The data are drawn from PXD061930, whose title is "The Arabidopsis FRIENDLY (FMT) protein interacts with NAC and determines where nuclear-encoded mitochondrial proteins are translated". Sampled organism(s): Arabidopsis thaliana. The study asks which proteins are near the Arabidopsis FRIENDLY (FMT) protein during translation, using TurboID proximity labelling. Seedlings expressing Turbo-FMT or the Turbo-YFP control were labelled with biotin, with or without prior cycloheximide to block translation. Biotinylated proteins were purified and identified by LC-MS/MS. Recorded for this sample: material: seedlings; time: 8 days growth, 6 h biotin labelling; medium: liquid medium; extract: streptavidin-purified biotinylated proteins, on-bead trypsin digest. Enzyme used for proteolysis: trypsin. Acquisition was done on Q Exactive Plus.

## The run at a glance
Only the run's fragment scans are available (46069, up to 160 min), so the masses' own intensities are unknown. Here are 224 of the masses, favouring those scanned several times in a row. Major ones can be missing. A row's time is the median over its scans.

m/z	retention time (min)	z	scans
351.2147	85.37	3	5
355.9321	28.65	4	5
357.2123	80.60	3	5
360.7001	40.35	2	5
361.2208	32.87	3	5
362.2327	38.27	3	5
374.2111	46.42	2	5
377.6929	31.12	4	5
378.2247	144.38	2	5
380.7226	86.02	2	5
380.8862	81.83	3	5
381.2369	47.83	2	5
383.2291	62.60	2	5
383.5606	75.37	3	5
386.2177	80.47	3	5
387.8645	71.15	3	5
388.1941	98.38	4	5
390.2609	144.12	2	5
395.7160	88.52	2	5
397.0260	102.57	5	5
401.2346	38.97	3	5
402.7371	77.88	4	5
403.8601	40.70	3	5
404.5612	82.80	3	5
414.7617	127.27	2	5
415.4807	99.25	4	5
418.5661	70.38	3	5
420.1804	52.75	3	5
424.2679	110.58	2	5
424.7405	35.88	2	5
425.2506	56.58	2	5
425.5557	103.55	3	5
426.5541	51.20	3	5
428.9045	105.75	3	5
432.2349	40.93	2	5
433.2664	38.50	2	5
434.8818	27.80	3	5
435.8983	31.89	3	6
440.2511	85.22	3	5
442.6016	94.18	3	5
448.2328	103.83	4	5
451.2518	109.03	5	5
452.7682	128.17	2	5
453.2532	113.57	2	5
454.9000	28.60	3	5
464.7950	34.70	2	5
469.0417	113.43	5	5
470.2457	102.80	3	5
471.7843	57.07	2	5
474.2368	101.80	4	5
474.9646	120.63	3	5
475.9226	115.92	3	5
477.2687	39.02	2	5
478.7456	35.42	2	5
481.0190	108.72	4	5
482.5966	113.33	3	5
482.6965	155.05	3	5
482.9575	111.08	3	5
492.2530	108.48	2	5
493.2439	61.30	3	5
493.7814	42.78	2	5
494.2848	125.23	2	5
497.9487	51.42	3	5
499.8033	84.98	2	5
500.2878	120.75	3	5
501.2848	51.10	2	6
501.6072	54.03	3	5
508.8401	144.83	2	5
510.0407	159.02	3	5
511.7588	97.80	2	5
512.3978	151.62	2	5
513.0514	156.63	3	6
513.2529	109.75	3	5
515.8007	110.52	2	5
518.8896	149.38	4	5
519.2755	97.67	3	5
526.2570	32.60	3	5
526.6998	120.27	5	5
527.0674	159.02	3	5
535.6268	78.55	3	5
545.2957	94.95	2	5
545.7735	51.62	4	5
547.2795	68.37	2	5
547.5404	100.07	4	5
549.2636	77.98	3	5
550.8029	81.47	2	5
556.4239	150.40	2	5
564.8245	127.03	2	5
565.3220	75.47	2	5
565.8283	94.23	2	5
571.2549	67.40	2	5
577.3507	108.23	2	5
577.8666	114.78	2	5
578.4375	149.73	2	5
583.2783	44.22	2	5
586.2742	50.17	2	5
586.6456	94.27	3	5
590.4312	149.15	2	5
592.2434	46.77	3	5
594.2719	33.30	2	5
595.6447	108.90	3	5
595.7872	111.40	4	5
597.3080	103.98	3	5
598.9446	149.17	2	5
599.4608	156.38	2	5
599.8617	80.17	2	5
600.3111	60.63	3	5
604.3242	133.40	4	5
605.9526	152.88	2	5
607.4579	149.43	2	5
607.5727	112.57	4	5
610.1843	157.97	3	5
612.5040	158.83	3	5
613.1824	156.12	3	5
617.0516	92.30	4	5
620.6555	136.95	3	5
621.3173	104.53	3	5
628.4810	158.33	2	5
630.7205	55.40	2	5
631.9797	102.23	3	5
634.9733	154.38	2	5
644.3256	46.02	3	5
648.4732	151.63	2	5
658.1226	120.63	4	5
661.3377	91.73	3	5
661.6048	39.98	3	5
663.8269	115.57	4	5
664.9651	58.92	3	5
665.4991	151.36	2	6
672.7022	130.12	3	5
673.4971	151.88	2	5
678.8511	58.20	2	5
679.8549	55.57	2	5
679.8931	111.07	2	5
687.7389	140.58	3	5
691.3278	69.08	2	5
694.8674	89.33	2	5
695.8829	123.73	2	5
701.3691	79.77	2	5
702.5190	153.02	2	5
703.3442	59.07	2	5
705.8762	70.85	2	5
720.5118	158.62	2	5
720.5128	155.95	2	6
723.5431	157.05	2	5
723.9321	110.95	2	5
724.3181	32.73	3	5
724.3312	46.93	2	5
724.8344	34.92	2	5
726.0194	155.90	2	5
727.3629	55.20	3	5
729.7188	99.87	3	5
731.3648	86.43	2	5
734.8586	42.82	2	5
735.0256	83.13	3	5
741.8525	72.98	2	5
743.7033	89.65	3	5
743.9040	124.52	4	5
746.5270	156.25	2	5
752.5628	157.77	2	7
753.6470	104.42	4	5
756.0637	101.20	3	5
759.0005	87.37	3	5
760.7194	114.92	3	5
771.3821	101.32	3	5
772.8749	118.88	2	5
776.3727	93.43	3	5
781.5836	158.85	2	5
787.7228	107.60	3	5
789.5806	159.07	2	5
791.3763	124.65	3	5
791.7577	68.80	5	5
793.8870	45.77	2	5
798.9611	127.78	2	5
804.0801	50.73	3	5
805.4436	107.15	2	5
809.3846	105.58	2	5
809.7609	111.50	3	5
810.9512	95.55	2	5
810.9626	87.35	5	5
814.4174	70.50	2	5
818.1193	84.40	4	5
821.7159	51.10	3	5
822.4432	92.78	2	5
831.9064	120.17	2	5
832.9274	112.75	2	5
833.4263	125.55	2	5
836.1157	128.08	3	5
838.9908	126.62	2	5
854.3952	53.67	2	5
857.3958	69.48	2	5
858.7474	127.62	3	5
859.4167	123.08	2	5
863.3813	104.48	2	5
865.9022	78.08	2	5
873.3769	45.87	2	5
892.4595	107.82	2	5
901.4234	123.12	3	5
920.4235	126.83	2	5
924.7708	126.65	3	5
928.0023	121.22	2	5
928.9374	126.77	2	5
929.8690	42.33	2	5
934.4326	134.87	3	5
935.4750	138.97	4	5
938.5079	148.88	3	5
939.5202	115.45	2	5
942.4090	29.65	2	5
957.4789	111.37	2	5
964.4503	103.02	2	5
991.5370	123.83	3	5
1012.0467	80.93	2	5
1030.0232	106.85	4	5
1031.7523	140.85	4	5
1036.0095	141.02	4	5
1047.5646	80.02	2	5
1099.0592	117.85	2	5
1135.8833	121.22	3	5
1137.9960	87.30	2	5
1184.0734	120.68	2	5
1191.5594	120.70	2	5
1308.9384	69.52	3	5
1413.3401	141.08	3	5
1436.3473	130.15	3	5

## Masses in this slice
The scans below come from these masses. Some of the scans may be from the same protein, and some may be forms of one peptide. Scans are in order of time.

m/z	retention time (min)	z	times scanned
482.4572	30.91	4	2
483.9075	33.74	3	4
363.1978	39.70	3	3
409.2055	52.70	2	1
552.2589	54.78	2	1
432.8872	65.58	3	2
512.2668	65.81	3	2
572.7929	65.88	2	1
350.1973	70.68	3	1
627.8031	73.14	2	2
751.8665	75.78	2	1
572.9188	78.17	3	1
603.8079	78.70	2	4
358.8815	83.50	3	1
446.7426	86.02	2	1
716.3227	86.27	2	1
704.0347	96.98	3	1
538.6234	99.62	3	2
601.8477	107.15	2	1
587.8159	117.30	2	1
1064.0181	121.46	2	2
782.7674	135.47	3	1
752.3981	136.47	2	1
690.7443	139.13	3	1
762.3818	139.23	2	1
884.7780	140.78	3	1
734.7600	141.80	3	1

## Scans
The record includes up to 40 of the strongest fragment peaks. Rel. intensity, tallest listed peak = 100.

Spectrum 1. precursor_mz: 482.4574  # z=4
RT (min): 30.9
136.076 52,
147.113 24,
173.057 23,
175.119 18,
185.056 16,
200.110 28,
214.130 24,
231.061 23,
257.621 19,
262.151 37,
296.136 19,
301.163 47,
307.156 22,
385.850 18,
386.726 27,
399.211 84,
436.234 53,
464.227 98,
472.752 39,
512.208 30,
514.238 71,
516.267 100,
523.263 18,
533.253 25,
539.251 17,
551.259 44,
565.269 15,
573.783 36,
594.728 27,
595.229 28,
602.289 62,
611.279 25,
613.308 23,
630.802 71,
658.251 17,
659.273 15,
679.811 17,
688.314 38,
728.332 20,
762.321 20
Rank 1: TGHSEVKDDDDDVDHSR
Probability: 0.99
Assignments:
175.12  y1
262.15  y2
399.21  y3
200.11  y3++
514.24  y4
257.62  y4++
613.31  y5
307.16  y5++
728.33  y6
594.73  y10++
296.14  b3
512.21  b5
611.28  b6
595.23  y10++ iso1

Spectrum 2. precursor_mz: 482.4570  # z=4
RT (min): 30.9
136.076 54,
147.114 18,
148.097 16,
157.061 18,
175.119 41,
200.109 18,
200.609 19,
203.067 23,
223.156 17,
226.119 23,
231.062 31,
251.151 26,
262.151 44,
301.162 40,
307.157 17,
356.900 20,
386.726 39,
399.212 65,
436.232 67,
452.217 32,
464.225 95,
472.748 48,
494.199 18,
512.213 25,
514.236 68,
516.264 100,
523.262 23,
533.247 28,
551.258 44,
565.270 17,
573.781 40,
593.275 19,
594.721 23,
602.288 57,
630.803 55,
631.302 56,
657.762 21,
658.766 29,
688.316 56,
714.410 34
The same precursor as scan 1 and at about the same time. Shared peaks include that scan's b5, y1, y2, y3, y3++, y4, y5++ and y10++.
Rank 1: TGHSEVKDDDDDVDHSR
Probability: 0.99
Assignments:
175.12  y1
262.15  y2
399.21  y3
200.11  y3++
514.24  y4
307.16  y5++
594.72  y10++
658.77  y11++
512.21  b5
657.76  b12++
494.20  b5-H2O
593.28  b6-H2O

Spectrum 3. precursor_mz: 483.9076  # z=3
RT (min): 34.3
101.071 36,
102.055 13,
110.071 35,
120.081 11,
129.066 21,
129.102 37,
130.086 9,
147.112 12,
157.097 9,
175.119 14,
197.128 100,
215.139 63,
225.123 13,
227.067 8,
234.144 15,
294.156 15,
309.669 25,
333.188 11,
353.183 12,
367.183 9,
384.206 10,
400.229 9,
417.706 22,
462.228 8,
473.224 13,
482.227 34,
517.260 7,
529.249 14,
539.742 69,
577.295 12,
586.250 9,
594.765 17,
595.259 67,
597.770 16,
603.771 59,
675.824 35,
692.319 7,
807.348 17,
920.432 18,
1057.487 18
Rank 1: VGVHHLDDSQQSK
Probability: 0.99
Assignments:
147.11  y1
234.14  y2
577.30  y5
692.32  y6
807.35  y7
920.43  y8
1057.49  y9
529.25  y9++
675.82  y12++
157.10  b2
130.09  y1-NH3
129.10  a2
294.16  int(GVH)
101.07  Imm-Q
110.07  Imm-H

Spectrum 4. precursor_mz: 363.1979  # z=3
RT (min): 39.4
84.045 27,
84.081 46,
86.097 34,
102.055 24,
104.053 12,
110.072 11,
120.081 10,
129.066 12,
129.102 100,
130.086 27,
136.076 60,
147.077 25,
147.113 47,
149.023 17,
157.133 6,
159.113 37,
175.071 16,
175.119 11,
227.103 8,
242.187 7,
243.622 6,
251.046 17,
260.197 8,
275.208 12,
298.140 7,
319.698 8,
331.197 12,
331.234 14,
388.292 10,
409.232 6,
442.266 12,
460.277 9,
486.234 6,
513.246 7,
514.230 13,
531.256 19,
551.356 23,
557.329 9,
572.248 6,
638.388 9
Rank 1: no confident match

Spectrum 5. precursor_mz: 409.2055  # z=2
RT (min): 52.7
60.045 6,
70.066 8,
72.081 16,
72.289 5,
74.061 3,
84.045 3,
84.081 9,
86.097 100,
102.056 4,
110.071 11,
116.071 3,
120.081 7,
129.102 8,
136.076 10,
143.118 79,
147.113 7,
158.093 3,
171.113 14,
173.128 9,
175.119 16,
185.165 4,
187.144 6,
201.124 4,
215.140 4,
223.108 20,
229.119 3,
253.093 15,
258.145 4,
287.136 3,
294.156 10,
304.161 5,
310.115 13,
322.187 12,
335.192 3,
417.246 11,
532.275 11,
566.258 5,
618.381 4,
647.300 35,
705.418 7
Rank 1: GLDDIER
Probability: 0.90
Assignments:
175.12  y1
304.16  y2
417.25  y3
532.28  y4
647.30  y5
171.11  b2
158.09  y1-NH3
287.14  y2-NH3
143.12  a2
258.15  a3
201.12  int(LD-CO)
229.12  int(LD)
84.05  Imm-E-H2O
86.10  Imm-L/I
102.06  Imm-E

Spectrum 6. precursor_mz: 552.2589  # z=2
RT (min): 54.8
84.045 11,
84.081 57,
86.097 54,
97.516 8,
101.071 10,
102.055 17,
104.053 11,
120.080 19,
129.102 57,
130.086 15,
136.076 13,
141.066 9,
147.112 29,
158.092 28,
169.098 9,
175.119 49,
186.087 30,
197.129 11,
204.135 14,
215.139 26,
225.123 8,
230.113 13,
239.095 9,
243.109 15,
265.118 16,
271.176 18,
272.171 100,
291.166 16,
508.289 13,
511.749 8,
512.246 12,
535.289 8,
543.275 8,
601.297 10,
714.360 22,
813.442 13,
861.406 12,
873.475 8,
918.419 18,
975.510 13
Rank 1: NAGFTEPDPR
Probability: 0.90
Assignments:
175.12  y1
272.17  y2
861.41  y7
186.09  b2
243.11  b3
158.09  a2
84.05  Imm-E-H2O
102.06  Imm-E
120.08  Imm-F

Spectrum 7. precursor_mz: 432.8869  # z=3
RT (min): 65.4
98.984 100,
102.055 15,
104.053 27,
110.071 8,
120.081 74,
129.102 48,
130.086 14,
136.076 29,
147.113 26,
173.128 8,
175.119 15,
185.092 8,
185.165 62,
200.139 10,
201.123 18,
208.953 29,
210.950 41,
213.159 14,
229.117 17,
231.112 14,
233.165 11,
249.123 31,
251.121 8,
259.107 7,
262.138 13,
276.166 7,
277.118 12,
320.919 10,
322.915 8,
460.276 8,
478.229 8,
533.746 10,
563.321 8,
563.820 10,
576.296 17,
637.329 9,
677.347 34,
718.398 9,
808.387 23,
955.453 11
Rank 1: LVEFMTGKEDK
Probability: 0.99
Assignments:
147.11  y1
262.14  y2
576.30  y5
677.35  y6
808.39  y7
955.45  y8
478.23  y8++
213.16  b2
129.10  y1-H2O
130.09  y1-NH3
533.75  y9-H2O++
185.17  a2
201.12  int(VE-CO)
229.12  int(VE)
249.12  int(EF-CO)
259.11  int(EF-H2O)
277.12  int(EF)
102.06  Imm-E
104.05  Imm-M
120.08  Imm-F

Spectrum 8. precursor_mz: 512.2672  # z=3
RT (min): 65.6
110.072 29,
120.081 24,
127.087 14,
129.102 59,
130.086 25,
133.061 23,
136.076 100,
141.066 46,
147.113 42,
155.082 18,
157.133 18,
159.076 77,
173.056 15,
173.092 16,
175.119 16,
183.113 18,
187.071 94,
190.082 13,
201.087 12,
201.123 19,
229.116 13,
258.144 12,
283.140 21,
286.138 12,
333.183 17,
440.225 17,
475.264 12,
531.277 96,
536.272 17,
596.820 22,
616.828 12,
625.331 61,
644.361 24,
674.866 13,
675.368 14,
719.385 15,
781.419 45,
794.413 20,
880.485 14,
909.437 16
Rank 1: GEVGPNTVHIPTGEK
Probability: 0.99
Assignments:
147.11  y1
531.28  y5
644.36  y6
781.42  y7
880.49  y8
596.82  y11++
625.33  y12++
674.87  y13++
187.07  b2
286.14  b3
129.10  y1-H2O
130.09  y1-NH3
159.08  a2
258.14  a3
127.09  int(GP-CO)
155.08  int(GP)
183.11  int(TV-H2O)
201.12  int(TV)
229.12  int(EV)
110.07  Imm-H
675.37  y13++ iso1

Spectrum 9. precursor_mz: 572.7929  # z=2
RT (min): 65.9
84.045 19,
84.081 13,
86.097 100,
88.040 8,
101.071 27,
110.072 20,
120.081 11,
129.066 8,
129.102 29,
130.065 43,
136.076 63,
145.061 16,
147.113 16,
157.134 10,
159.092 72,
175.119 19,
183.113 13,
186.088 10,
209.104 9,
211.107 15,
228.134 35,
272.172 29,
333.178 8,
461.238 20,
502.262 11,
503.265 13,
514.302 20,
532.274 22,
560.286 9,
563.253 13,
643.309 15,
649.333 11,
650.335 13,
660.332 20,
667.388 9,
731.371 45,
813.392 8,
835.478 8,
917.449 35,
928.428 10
Rank 1: LNWAQAGAGEK
Probability: 0.99
Assignments:
147.11  y1
333.18  y3
461.24  y5
532.27  y6
660.33  y7
731.37  y8
917.45  y9
228.13  b2
129.10  y1-H2O
643.31  y7-NH3
211.11  b2-NH3
129.07  int(AG)
186.09  int(GAG)
84.05  Imm-E-H2O
84.08  Imm-K-NH3
86.10  Imm-L/I
101.07  Imm-Q
159.09  Imm-W

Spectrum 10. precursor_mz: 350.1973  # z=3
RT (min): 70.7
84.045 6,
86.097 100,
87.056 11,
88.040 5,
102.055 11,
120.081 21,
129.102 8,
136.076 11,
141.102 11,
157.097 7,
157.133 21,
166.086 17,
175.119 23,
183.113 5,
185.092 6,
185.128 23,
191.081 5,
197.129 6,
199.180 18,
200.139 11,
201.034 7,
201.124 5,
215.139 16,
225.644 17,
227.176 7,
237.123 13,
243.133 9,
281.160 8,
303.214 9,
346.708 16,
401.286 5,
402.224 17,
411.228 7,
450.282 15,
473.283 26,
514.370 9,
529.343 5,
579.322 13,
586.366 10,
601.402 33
Rank 1: NLELEFKR
Probability: 0.99
Assignments:
175.12  y1
303.21  y2
450.28  y3
225.64  y3++
579.32  y4
346.71  y5++
411.23  y6++
281.16  y4-H2O++
402.22  y6-H2O++
87.06  a1
200.14  a2
215.14  int(LE-CO)
243.13  int(LE)
84.05  Imm-E-H2O
86.10  Imm-L/I
102.06  Imm-E
120.08  Imm-F

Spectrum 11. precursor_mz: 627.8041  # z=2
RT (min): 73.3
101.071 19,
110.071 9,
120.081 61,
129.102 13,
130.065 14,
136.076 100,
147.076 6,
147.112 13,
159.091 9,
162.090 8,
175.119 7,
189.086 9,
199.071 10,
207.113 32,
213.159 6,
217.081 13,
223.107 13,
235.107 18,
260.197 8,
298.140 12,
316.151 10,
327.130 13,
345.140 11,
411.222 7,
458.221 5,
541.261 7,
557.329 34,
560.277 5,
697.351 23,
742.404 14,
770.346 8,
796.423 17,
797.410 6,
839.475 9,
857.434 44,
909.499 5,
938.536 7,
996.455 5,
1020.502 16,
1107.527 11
Rank 1: FSYN(+0.98)GQPAEIK
Probability: 0.99
Assignments:
147.11  y1
260.20  y2
557.33  y5
742.40  y7
857.43  y8
1020.50  y9
1107.53  y10
235.11  b2
129.10  y1-H2O
207.11  a2
298.14  int(PAE)
411.22  int(PAEI)
101.07  Imm-Q
120.08  Imm-F
136.08  Imm-Y

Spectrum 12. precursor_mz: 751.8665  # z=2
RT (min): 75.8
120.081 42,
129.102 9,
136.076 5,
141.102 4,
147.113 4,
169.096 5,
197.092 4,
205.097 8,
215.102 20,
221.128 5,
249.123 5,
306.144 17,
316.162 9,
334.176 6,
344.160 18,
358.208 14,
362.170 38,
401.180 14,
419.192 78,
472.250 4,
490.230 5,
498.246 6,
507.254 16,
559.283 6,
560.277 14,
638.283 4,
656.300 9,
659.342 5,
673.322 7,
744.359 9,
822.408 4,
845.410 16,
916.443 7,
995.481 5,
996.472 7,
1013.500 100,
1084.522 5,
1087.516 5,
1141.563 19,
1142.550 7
Rank 1: (+42.01)-ATFGAPATANSNPNK
Probability: 0.99
Assignments:
147.11  y1
358.21  y3
472.25  y4
559.28  y5
673.32  y6
744.36  y7
845.41  y8
916.44  y9
1013.50  y10
507.25  y10++
1141.56  y12
215.10  b2
362.17  b3
419.19  b4
490.23  b5
129.10  y1-H2O
656.30  y6-NH3
995.48  y10-H2O
996.47  y10-NH3
498.25  y10-H2O++
197.09  b2-H2O
344.16  b3-H2O
401.18  b4-H2O
334.18  a3
141.10  int(AP-CO)
169.10  int(AP)
205.10  int(FG)
221.13  int(TF-CO)
249.12  int(TF)
306.14  int(TFG)
120.08  Imm-F

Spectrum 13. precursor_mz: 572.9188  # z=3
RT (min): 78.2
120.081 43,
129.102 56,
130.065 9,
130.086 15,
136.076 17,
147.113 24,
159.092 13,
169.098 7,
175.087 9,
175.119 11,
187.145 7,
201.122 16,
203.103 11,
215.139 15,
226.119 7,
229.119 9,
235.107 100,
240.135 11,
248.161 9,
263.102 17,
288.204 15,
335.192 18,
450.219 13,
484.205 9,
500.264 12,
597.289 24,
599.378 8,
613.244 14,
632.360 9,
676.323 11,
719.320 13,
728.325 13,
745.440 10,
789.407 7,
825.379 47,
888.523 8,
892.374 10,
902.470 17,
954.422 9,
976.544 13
Rank 1: DFQEDKEPMFDSTK
Probability: 0.99
Assignments:
147.11  y1
248.16  y2
335.19  y3
450.22  y4
597.29  y5
728.33  y6
825.38  y7
954.42  y8
263.10  b2
892.37  b7
129.10  y1-H2O
130.09  y1-NH3
159.09  y3-H2O++
719.32  y12-NH3++
235.11  a2
120.08  Imm-F

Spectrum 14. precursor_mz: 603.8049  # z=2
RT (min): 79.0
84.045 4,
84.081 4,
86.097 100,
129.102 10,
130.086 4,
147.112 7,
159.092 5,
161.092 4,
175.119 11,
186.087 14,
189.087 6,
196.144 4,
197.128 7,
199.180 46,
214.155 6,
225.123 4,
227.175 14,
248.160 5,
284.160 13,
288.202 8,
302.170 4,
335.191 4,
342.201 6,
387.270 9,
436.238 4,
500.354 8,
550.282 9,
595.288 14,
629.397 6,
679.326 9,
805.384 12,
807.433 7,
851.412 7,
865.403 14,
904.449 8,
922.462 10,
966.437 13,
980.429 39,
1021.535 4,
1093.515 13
Rank 1: ILDWENTSTK
Probability: 0.99
Assignments:
147.11  y1
248.16  y2
335.19  y3
436.24  y4
550.28  y5
679.33  y6
865.40  y7
980.43  y8
1093.52  y9
227.18  b2
342.20  b3
129.10  y1-H2O
130.09  y1-NH3
199.18  a2
595.29  p-NH3++
161.09  int(TS-CO)
189.09  int(TS)
84.05  Imm-E-H2O
84.08  Imm-K-NH3
86.10  Imm-L/I
159.09  Imm-W

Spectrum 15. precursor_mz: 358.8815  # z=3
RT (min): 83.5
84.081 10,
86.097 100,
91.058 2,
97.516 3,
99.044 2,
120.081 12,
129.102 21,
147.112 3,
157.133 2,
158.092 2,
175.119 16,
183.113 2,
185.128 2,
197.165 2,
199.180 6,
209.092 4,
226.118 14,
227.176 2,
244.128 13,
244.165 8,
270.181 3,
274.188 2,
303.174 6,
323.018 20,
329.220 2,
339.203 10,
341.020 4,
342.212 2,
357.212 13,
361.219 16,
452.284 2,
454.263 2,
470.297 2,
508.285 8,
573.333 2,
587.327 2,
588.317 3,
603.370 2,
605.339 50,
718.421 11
Rank 1: IDKLPFSVR
Probability: 0.99
Assignments:
175.12  y1
274.19  y2
361.22  y3
508.29  y4
605.34  y5
303.17  y5++
718.42  y6
357.21  b3
470.30  b4
158.09  y1-NH3
587.33  y5-H2O
588.32  y5-NH3
339.20  b3-H2O
452.28  b4-H2O
329.22  a3
244.13  int(DK)
454.26  int(DKLP)
84.08  Imm-K-NH3
86.10  Imm-L/I
120.08  Imm-F

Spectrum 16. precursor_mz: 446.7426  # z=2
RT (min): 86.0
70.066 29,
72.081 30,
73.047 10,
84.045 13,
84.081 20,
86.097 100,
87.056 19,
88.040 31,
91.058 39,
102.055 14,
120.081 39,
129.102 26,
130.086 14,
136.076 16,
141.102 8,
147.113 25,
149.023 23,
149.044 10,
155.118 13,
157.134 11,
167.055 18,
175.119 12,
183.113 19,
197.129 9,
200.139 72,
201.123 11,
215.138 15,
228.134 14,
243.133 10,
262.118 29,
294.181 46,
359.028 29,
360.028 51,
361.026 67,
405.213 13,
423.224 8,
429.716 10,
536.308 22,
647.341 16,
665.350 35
Against scan 10, this peptide measures about 156.10 Da lighter. Shifted by that mass: that scan's y2 to 147.11 (y1 here), y3 to 294.18 (y2 here), y4 to 423.22 (y3 here).
Rank 1: NLELEFK
Probability: 0.99
Assignments:
147.11  y1
294.18  y2
423.22  y3
536.31  y4
665.35  y5
228.13  b2
129.10  y1-H2O
130.09  y1-NH3
405.21  y3-H2O
647.34  y5-H2O
87.06  a1
200.14  a2
215.14  int(LE-CO)
243.13  int(LE)
84.05  Imm-E-H2O
84.08  Imm-K-NH3
86.10  Imm-L/I
102.06  Imm-E
120.08  Imm-F

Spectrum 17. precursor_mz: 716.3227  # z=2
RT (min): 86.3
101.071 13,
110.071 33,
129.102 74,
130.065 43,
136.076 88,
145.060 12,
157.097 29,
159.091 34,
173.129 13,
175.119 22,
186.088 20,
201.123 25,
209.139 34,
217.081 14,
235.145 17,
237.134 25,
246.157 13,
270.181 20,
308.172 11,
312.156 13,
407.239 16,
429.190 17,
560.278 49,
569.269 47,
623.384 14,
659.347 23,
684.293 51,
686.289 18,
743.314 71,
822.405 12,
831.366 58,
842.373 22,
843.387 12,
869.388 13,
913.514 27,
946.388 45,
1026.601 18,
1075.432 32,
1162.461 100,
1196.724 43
Rank 1: GVISEDFN(+0.98)SYGSR
Probability: 0.99
Assignments:
175.12  y1
569.27  y5
684.29  y6
831.37  y7
946.39  y8
1075.43  y9
1162.46  y10
157.10  b2
270.18  b3
129.10  a2
145.06  int(GS)
173.13  int(IS-CO)
201.12  int(IS)
217.08  int(SE)
136.08  Imm-Y

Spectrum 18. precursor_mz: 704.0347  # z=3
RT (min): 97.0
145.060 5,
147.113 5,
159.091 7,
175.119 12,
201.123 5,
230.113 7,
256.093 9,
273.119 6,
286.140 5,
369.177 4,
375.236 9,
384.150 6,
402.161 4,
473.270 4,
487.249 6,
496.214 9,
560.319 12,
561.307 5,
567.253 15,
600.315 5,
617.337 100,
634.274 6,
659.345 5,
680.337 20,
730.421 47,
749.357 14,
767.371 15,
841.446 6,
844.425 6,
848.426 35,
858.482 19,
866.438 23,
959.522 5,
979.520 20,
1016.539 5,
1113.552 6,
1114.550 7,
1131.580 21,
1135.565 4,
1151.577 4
Rank 1: ASAEHALSVLN(+0.98)GTQLGGQSIR
Probability: 0.98
Assignments:
175.12  y1
375.24  y3
560.32  y5
617.34  y6
730.42  y7
858.48  y8
959.52  y9
1016.54  y10
1131.58  y11
230.11  b3
496.21  b5
567.25  b6
680.34  b7
767.37  b8
866.44  b9
979.52  b10
1151.58  b12
600.32  y6-NH3
841.45  y8-NH3
1114.55  y11-NH3
749.36  b8-H2O
848.43  b9-H2O
201.12  int(LS)
273.12  int(GQS)
286.14  int(LN(+0.98)G)
402.16  int(N(+0.98)GTQ)

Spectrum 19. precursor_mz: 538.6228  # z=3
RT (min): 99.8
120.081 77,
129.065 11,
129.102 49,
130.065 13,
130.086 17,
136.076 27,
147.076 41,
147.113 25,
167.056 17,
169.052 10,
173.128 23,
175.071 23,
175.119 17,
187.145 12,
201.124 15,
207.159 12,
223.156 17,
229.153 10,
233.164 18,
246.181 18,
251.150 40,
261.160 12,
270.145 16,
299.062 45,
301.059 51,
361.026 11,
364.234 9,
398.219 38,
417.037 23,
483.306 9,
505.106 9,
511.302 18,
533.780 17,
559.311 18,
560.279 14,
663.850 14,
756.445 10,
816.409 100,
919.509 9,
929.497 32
Rank 1: SSIFLHLPQESEVK
Probability: 0.99
Assignments:
147.11  y1
246.18  y2
816.41  y7
929.50  y8
533.78  y9++
663.85  y11++
175.07  b2
129.10  y1-H2O
130.09  y1-NH3
229.15  y2-NH3
270.15  b3-H2O
147.08  a2
173.13  int(SI-CO)
201.12  int(SI)
223.16  int(LH-CO)
233.16  int(IF-CO)
251.15  int(LH)
261.16  int(IF)
364.23  int(LHL)
398.22  int(FLH)
511.30  int(IFLH)
120.08  Imm-F

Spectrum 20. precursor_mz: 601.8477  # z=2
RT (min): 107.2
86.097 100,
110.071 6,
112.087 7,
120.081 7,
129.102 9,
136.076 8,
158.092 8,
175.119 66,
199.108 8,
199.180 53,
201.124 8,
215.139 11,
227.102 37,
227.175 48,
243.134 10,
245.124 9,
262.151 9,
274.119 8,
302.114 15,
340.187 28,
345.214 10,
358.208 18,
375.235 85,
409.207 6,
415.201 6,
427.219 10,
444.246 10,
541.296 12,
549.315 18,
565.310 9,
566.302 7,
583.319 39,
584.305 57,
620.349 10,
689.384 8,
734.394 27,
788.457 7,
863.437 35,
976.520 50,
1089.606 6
Rank 1: ILLENAGAVFR
Probability: 0.99
Assignments:
175.12  y1
549.32  y5
620.35  y6
734.39  y7
863.44  y8
976.52  y9
1089.61  y10
227.18  b2
158.09  y1-NH3
199.18  a2
215.14  int(LE-CO)
243.13  int(LE)
86.10  Imm-L/I
112.09  Imm-R-NH3
120.08  Imm-F

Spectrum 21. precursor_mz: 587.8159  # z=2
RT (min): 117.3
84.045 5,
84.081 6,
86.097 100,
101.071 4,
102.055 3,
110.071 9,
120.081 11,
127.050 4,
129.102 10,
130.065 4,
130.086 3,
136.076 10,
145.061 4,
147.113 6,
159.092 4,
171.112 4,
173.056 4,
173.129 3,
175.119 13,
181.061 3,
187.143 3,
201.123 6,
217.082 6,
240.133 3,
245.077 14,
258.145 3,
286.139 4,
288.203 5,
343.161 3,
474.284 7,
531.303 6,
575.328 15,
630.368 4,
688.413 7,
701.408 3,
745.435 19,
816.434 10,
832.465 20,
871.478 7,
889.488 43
Rank 1: GDLGSGLTWLR
Probability: 0.99
Assignments:
175.12  y1
288.20  y2
474.28  y3
575.33  y4
688.41  y5
745.44  y6
832.47  y7
889.49  y8
173.06  b2
286.14  b3
343.16  b4
871.48  y8-H2O
145.06  a2
258.15  a3
171.11  int(LG)
86.10  Imm-L/I
159.09  Imm-W

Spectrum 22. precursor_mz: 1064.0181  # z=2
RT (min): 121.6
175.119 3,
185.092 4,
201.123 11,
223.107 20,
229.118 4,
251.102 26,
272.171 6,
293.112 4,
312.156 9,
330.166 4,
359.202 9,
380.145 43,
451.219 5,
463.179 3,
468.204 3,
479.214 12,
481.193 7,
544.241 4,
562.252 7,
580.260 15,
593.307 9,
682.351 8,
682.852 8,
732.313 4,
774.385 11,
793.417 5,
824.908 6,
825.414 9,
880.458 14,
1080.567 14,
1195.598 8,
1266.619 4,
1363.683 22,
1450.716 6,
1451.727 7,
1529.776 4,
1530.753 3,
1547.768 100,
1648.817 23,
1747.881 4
Rank 1: SYEVTPSPADSISSLSFSPR
Probability: 0.99
Assignments:
175.12  y1
272.17  y2
359.20  y3
593.31  y5
793.42  y7
880.46  y8
1080.57  y10
1195.60  y11
1266.62  y12
1363.68  y13
682.35  y13++
1450.72  y14
1547.77  y15
774.39  y15++
1648.82  y16
824.91  y16++
1747.88  y17
251.10  b2
380.15  b3
479.21  b4
580.26  b5
1529.78  y15-H2O
1530.75  y15-NH3
562.25  b5-H2O
223.11  a2
451.22  a4
185.09  int(PS)
201.12  int(VT)
229.12  int(EV)
293.11  int(YE)
312.16  int(EVT-H2O)
330.17  int(EVT)
682.85  y13++ iso1
825.41  y16++ iso1
1451.73  y14 iso1

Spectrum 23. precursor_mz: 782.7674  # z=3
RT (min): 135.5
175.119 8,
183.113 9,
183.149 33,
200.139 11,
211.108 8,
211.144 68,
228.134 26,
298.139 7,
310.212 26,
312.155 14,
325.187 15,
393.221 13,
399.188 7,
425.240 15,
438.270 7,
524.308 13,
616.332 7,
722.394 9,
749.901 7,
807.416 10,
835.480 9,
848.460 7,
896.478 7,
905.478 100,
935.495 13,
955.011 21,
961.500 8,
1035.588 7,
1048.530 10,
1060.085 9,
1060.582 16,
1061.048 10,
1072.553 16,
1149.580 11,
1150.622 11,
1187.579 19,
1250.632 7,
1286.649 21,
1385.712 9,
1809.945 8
Rank 1: INPLVPVDLVVDHSIQVDFAR
Probability: 0.99
Assignments:
175.12  y1
393.22  y3
848.46  y7
935.50  y8
1072.55  y9
1187.58  y10
1286.65  y11
1385.71  y12
749.90  y13++
807.42  y14++
1809.95  y16
905.48  y16++
955.01  y17++
1060.09  y19++
228.13  b2
325.19  b3
438.27  b4
896.48  y16-H2O++
211.11  b2-NH3
200.14  a2
183.15  int(PL-CO)
211.14  int(PL)
310.21  int(PLV)
312.16  int(PVD)
425.24  int(PVDL)
524.31  int(PVDLV)
1060.58  y19++ iso1

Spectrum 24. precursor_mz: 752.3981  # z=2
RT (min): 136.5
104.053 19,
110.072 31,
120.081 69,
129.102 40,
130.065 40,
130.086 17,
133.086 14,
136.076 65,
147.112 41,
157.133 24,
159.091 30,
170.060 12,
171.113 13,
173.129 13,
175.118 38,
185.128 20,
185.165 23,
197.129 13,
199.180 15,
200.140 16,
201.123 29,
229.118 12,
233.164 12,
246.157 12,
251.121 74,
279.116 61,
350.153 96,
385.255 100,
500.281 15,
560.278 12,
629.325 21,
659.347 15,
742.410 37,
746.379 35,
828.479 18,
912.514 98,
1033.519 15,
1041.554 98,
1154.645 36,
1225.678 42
Rank 1: MFAIEGLLEDPLR
Probability: 0.99
Assignments:
175.12  y1
385.26  y3
500.28  y4
629.33  y5
742.41  y6
912.51  y8
1041.55  y9
1154.65  y10
1225.68  y11
279.12  b2
350.15  b3
251.12  a2
157.13  int(AI-CO)
171.11  int(GL)
185.13  int(AI)
104.05  Imm-M
120.08  Imm-F

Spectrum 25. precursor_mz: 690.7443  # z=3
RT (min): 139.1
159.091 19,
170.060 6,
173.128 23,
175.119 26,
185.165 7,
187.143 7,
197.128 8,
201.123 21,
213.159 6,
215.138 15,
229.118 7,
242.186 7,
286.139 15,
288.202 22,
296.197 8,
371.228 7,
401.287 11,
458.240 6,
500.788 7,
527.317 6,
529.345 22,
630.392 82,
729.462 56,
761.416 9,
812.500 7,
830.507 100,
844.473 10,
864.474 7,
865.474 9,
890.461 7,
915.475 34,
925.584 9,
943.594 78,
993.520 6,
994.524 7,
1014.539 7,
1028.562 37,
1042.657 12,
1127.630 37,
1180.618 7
Rank 1: LKEGVTATDLVLTVTQILR
Probability: 0.99
Assignments:
175.12  y1
288.20  y2
401.29  y3
529.35  y4
630.39  y5
729.46  y6
830.51  y7
943.59  y8
1042.66  y9
242.19  b2
371.23  b3
527.32  b5
915.48  b9
458.24  b9++
1028.56  b10
1127.63  b11
812.50  y7-H2O
925.58  y8-H2O
173.13  int(VT-CO)
185.17  int(LV-CO)
187.14  int(LT-CO)
197.13  int(LT-H2O)
201.12  int(VT)
213.16  int(LV)
215.14  int(LT)
229.12  int(DL)
286.14  int(EGV)

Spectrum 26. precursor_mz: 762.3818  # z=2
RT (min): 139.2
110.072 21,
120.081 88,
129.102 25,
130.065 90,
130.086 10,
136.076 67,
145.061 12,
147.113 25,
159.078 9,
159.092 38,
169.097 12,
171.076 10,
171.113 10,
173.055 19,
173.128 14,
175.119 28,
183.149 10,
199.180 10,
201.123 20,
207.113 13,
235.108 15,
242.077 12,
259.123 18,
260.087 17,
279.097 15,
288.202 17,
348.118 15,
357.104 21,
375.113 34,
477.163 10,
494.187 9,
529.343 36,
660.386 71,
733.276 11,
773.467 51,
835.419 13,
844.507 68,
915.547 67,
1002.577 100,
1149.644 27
Rank 1: DGSDFSAAIMGALLR
Probability: 0.99
Assignments:
175.12  y1
288.20  y2
529.34  y5
660.39  y6
773.47  y7
844.51  y8
915.55  y9
1002.58  y10
1149.64  y11
173.06  b2
260.09  b3
375.11  b4
242.08  b3-H2O
357.10  b4-H2O
733.28  b8-H2O
145.06  a2
159.08  int(SA)
207.11  int(FS-CO)
235.11  int(FS)
120.08  Imm-F

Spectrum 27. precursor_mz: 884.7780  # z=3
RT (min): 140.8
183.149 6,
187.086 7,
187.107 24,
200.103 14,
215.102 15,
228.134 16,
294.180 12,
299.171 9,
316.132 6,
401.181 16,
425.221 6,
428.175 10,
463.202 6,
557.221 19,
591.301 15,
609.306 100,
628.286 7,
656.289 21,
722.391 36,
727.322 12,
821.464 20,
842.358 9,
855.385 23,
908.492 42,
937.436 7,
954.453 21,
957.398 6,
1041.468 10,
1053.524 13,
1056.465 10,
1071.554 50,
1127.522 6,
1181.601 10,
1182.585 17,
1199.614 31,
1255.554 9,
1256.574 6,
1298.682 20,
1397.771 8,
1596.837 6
Rank 1: DVWPSNEEVAQVVQYSVLPSMFK
Probability: 0.90
Assignments:
294.18  y2
425.22  y3
609.31  y5
722.39  y6
821.46  y7
908.49  y8
1071.55  y9
1199.61  y10
1298.68  y11
1596.84  y14
215.10  b2
401.18  b3
957.40  b8
1056.47  b9
1255.55  b11
591.30  y5-H2O
1181.60  y10-H2O
1182.59  y10-NH3
187.11  a2
200.10  int(AQ)
228.13  int(QV)
299.17  int(VAQ)
316.13  int(PSM)
428.18  int(PSNE)
463.20  int(PSMF)
557.22  int(PSNEE)
656.29  int(PSNEEV)

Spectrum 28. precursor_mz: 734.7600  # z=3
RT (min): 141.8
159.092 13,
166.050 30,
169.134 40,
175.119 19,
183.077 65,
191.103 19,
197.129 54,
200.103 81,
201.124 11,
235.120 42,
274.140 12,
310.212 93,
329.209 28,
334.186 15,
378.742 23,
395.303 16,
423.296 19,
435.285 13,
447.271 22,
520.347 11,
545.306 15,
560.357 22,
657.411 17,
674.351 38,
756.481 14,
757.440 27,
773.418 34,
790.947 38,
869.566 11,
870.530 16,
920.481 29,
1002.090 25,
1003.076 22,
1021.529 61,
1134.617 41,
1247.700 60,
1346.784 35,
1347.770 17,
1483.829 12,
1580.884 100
Rank 1: AQPVLLPHVLLTFVEQLER
Probability: 0.99
Assignments:
175.12  y1
545.31  y4
674.35  y5
773.42  y6
920.48  y7
1021.53  y8
1134.62  y9
1247.70  y10
1483.83  y12
1580.88  y13
790.95  y13++
1002.09  y17++
200.10  b2
183.08  b2-NH3
169.13  int(PV-CO)
197.13  int(PV)
235.12  int(PH)
310.21  int(PVL)
334.19  int(PHV)
423.30  int(PVLL)
447.27  int(LPHV)
520.35  int(PVLLP)
560.36  int(PHVLL)
657.41  int(PVLLPH)

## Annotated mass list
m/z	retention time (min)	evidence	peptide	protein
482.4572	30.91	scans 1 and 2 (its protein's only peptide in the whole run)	TGHSEVKDDDDDVDHSR	S-adenosyl-L-methionine-dependent methyltransferases superfamily protein (A0A1I9LSP4) (rests on one peptide)
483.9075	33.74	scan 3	VGVHHLDDSQQSK	RAE1
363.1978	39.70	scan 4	unknown	-
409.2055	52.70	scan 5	GLDDIER	At5g10920
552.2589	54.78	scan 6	NAGFTEPDPR	AKHSDH2
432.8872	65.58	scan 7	LVEFMTGKEDK	RPL18B
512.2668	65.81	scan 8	GEVGPNTVHIPTGEK	ACO2
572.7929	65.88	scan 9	LNWAQAGAGEK	RBP45A
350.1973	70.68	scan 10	NLELEFKR	ACO2
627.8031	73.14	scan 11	FSYN(+0.98)GQPAEIK	ACO2
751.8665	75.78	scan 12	(+42.01)-ATFGAPATANSNPNK	RAE1
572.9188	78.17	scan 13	DFQEDKEPMFDSTK	At5g10920
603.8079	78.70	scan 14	ILDWENTSTK	ACO2
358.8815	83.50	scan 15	IDKLPFSVR	ACO2
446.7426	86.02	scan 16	NLELEFK	ACO2
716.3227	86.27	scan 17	GVISEDFN(+0.98)SYGSR	ACO2
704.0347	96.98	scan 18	ASAEHALSVLN(+0.98)GTQLGGQSIR	RBP45A
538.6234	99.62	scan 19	SSIFLHLPQESEVK	RAE1
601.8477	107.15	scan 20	ILLENAGAVFR	BIG3 (or a close relative)
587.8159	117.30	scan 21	GDLGSGLTWLR	ARF8
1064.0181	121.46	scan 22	SYEVTPSPADSISSLSFSPR	RAE1
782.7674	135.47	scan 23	INPLVPVDLVVDHSIQVDFAR	ACO2
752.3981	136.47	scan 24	MFAIEGLLEDPLR	ARF8
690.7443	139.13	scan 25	LKEGVTATDLVLTVTQILR	ACO2
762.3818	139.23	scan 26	DGSDFSAAIMGALLR	AKHSDH2
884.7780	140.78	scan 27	DVWPSNEEVAQVVQYSVLPSMFK	ACO2
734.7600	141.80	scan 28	AQPVLLPHVLLTFVEQLER	At5g10920

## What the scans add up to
- Scans 3, 12, 19 and 22: 4 peptides of Protein RAE1 (RAE1, Q38942). These scans cover residues 2-36, 221-233 and 325-338 of its 349 residues.
- Scans 5, 13 and 28: 3 peptides of Argininosuccinate lyase, chloroplastic (At5g10920, Q9LEU8). These scans cover residues 118-124, 216-234 and 376-389 of its 517 residues.
- Scans 6 and 26: 2 peptides of Bifunctional aspartokinase/homoserine dehydrogenase 2, chloroplastic (AKHSDH2, O81852). These scans cover residues 292-306 and 756-765 of its 916 residues.
- Scans 8, 10, 11, 14, 15, 16, 17, 23, 25 and 27: 10 peptides of Aconitate hydratase 2, mitochondrial (ACO2, Q94A28). These scans cover residues 133-141, 164-173, 215-235, 243-250, 352-370, 516-526, 689-711, 801-813 and 837-851 of its 995 residues.
- Scans 9 and 18: 2 peptides of Polyadenylate-binding protein RBP45A (RBP45A, Q9FPJ8). These scans cover residues 135-145 and 306-326 of its 387 residues.
- Scans 21 and 24: 2 peptides of Auxin response factor 8 (ARF8, Q9FGV1). These scans cover residues 388-398 and 738-750 of its 811 residues.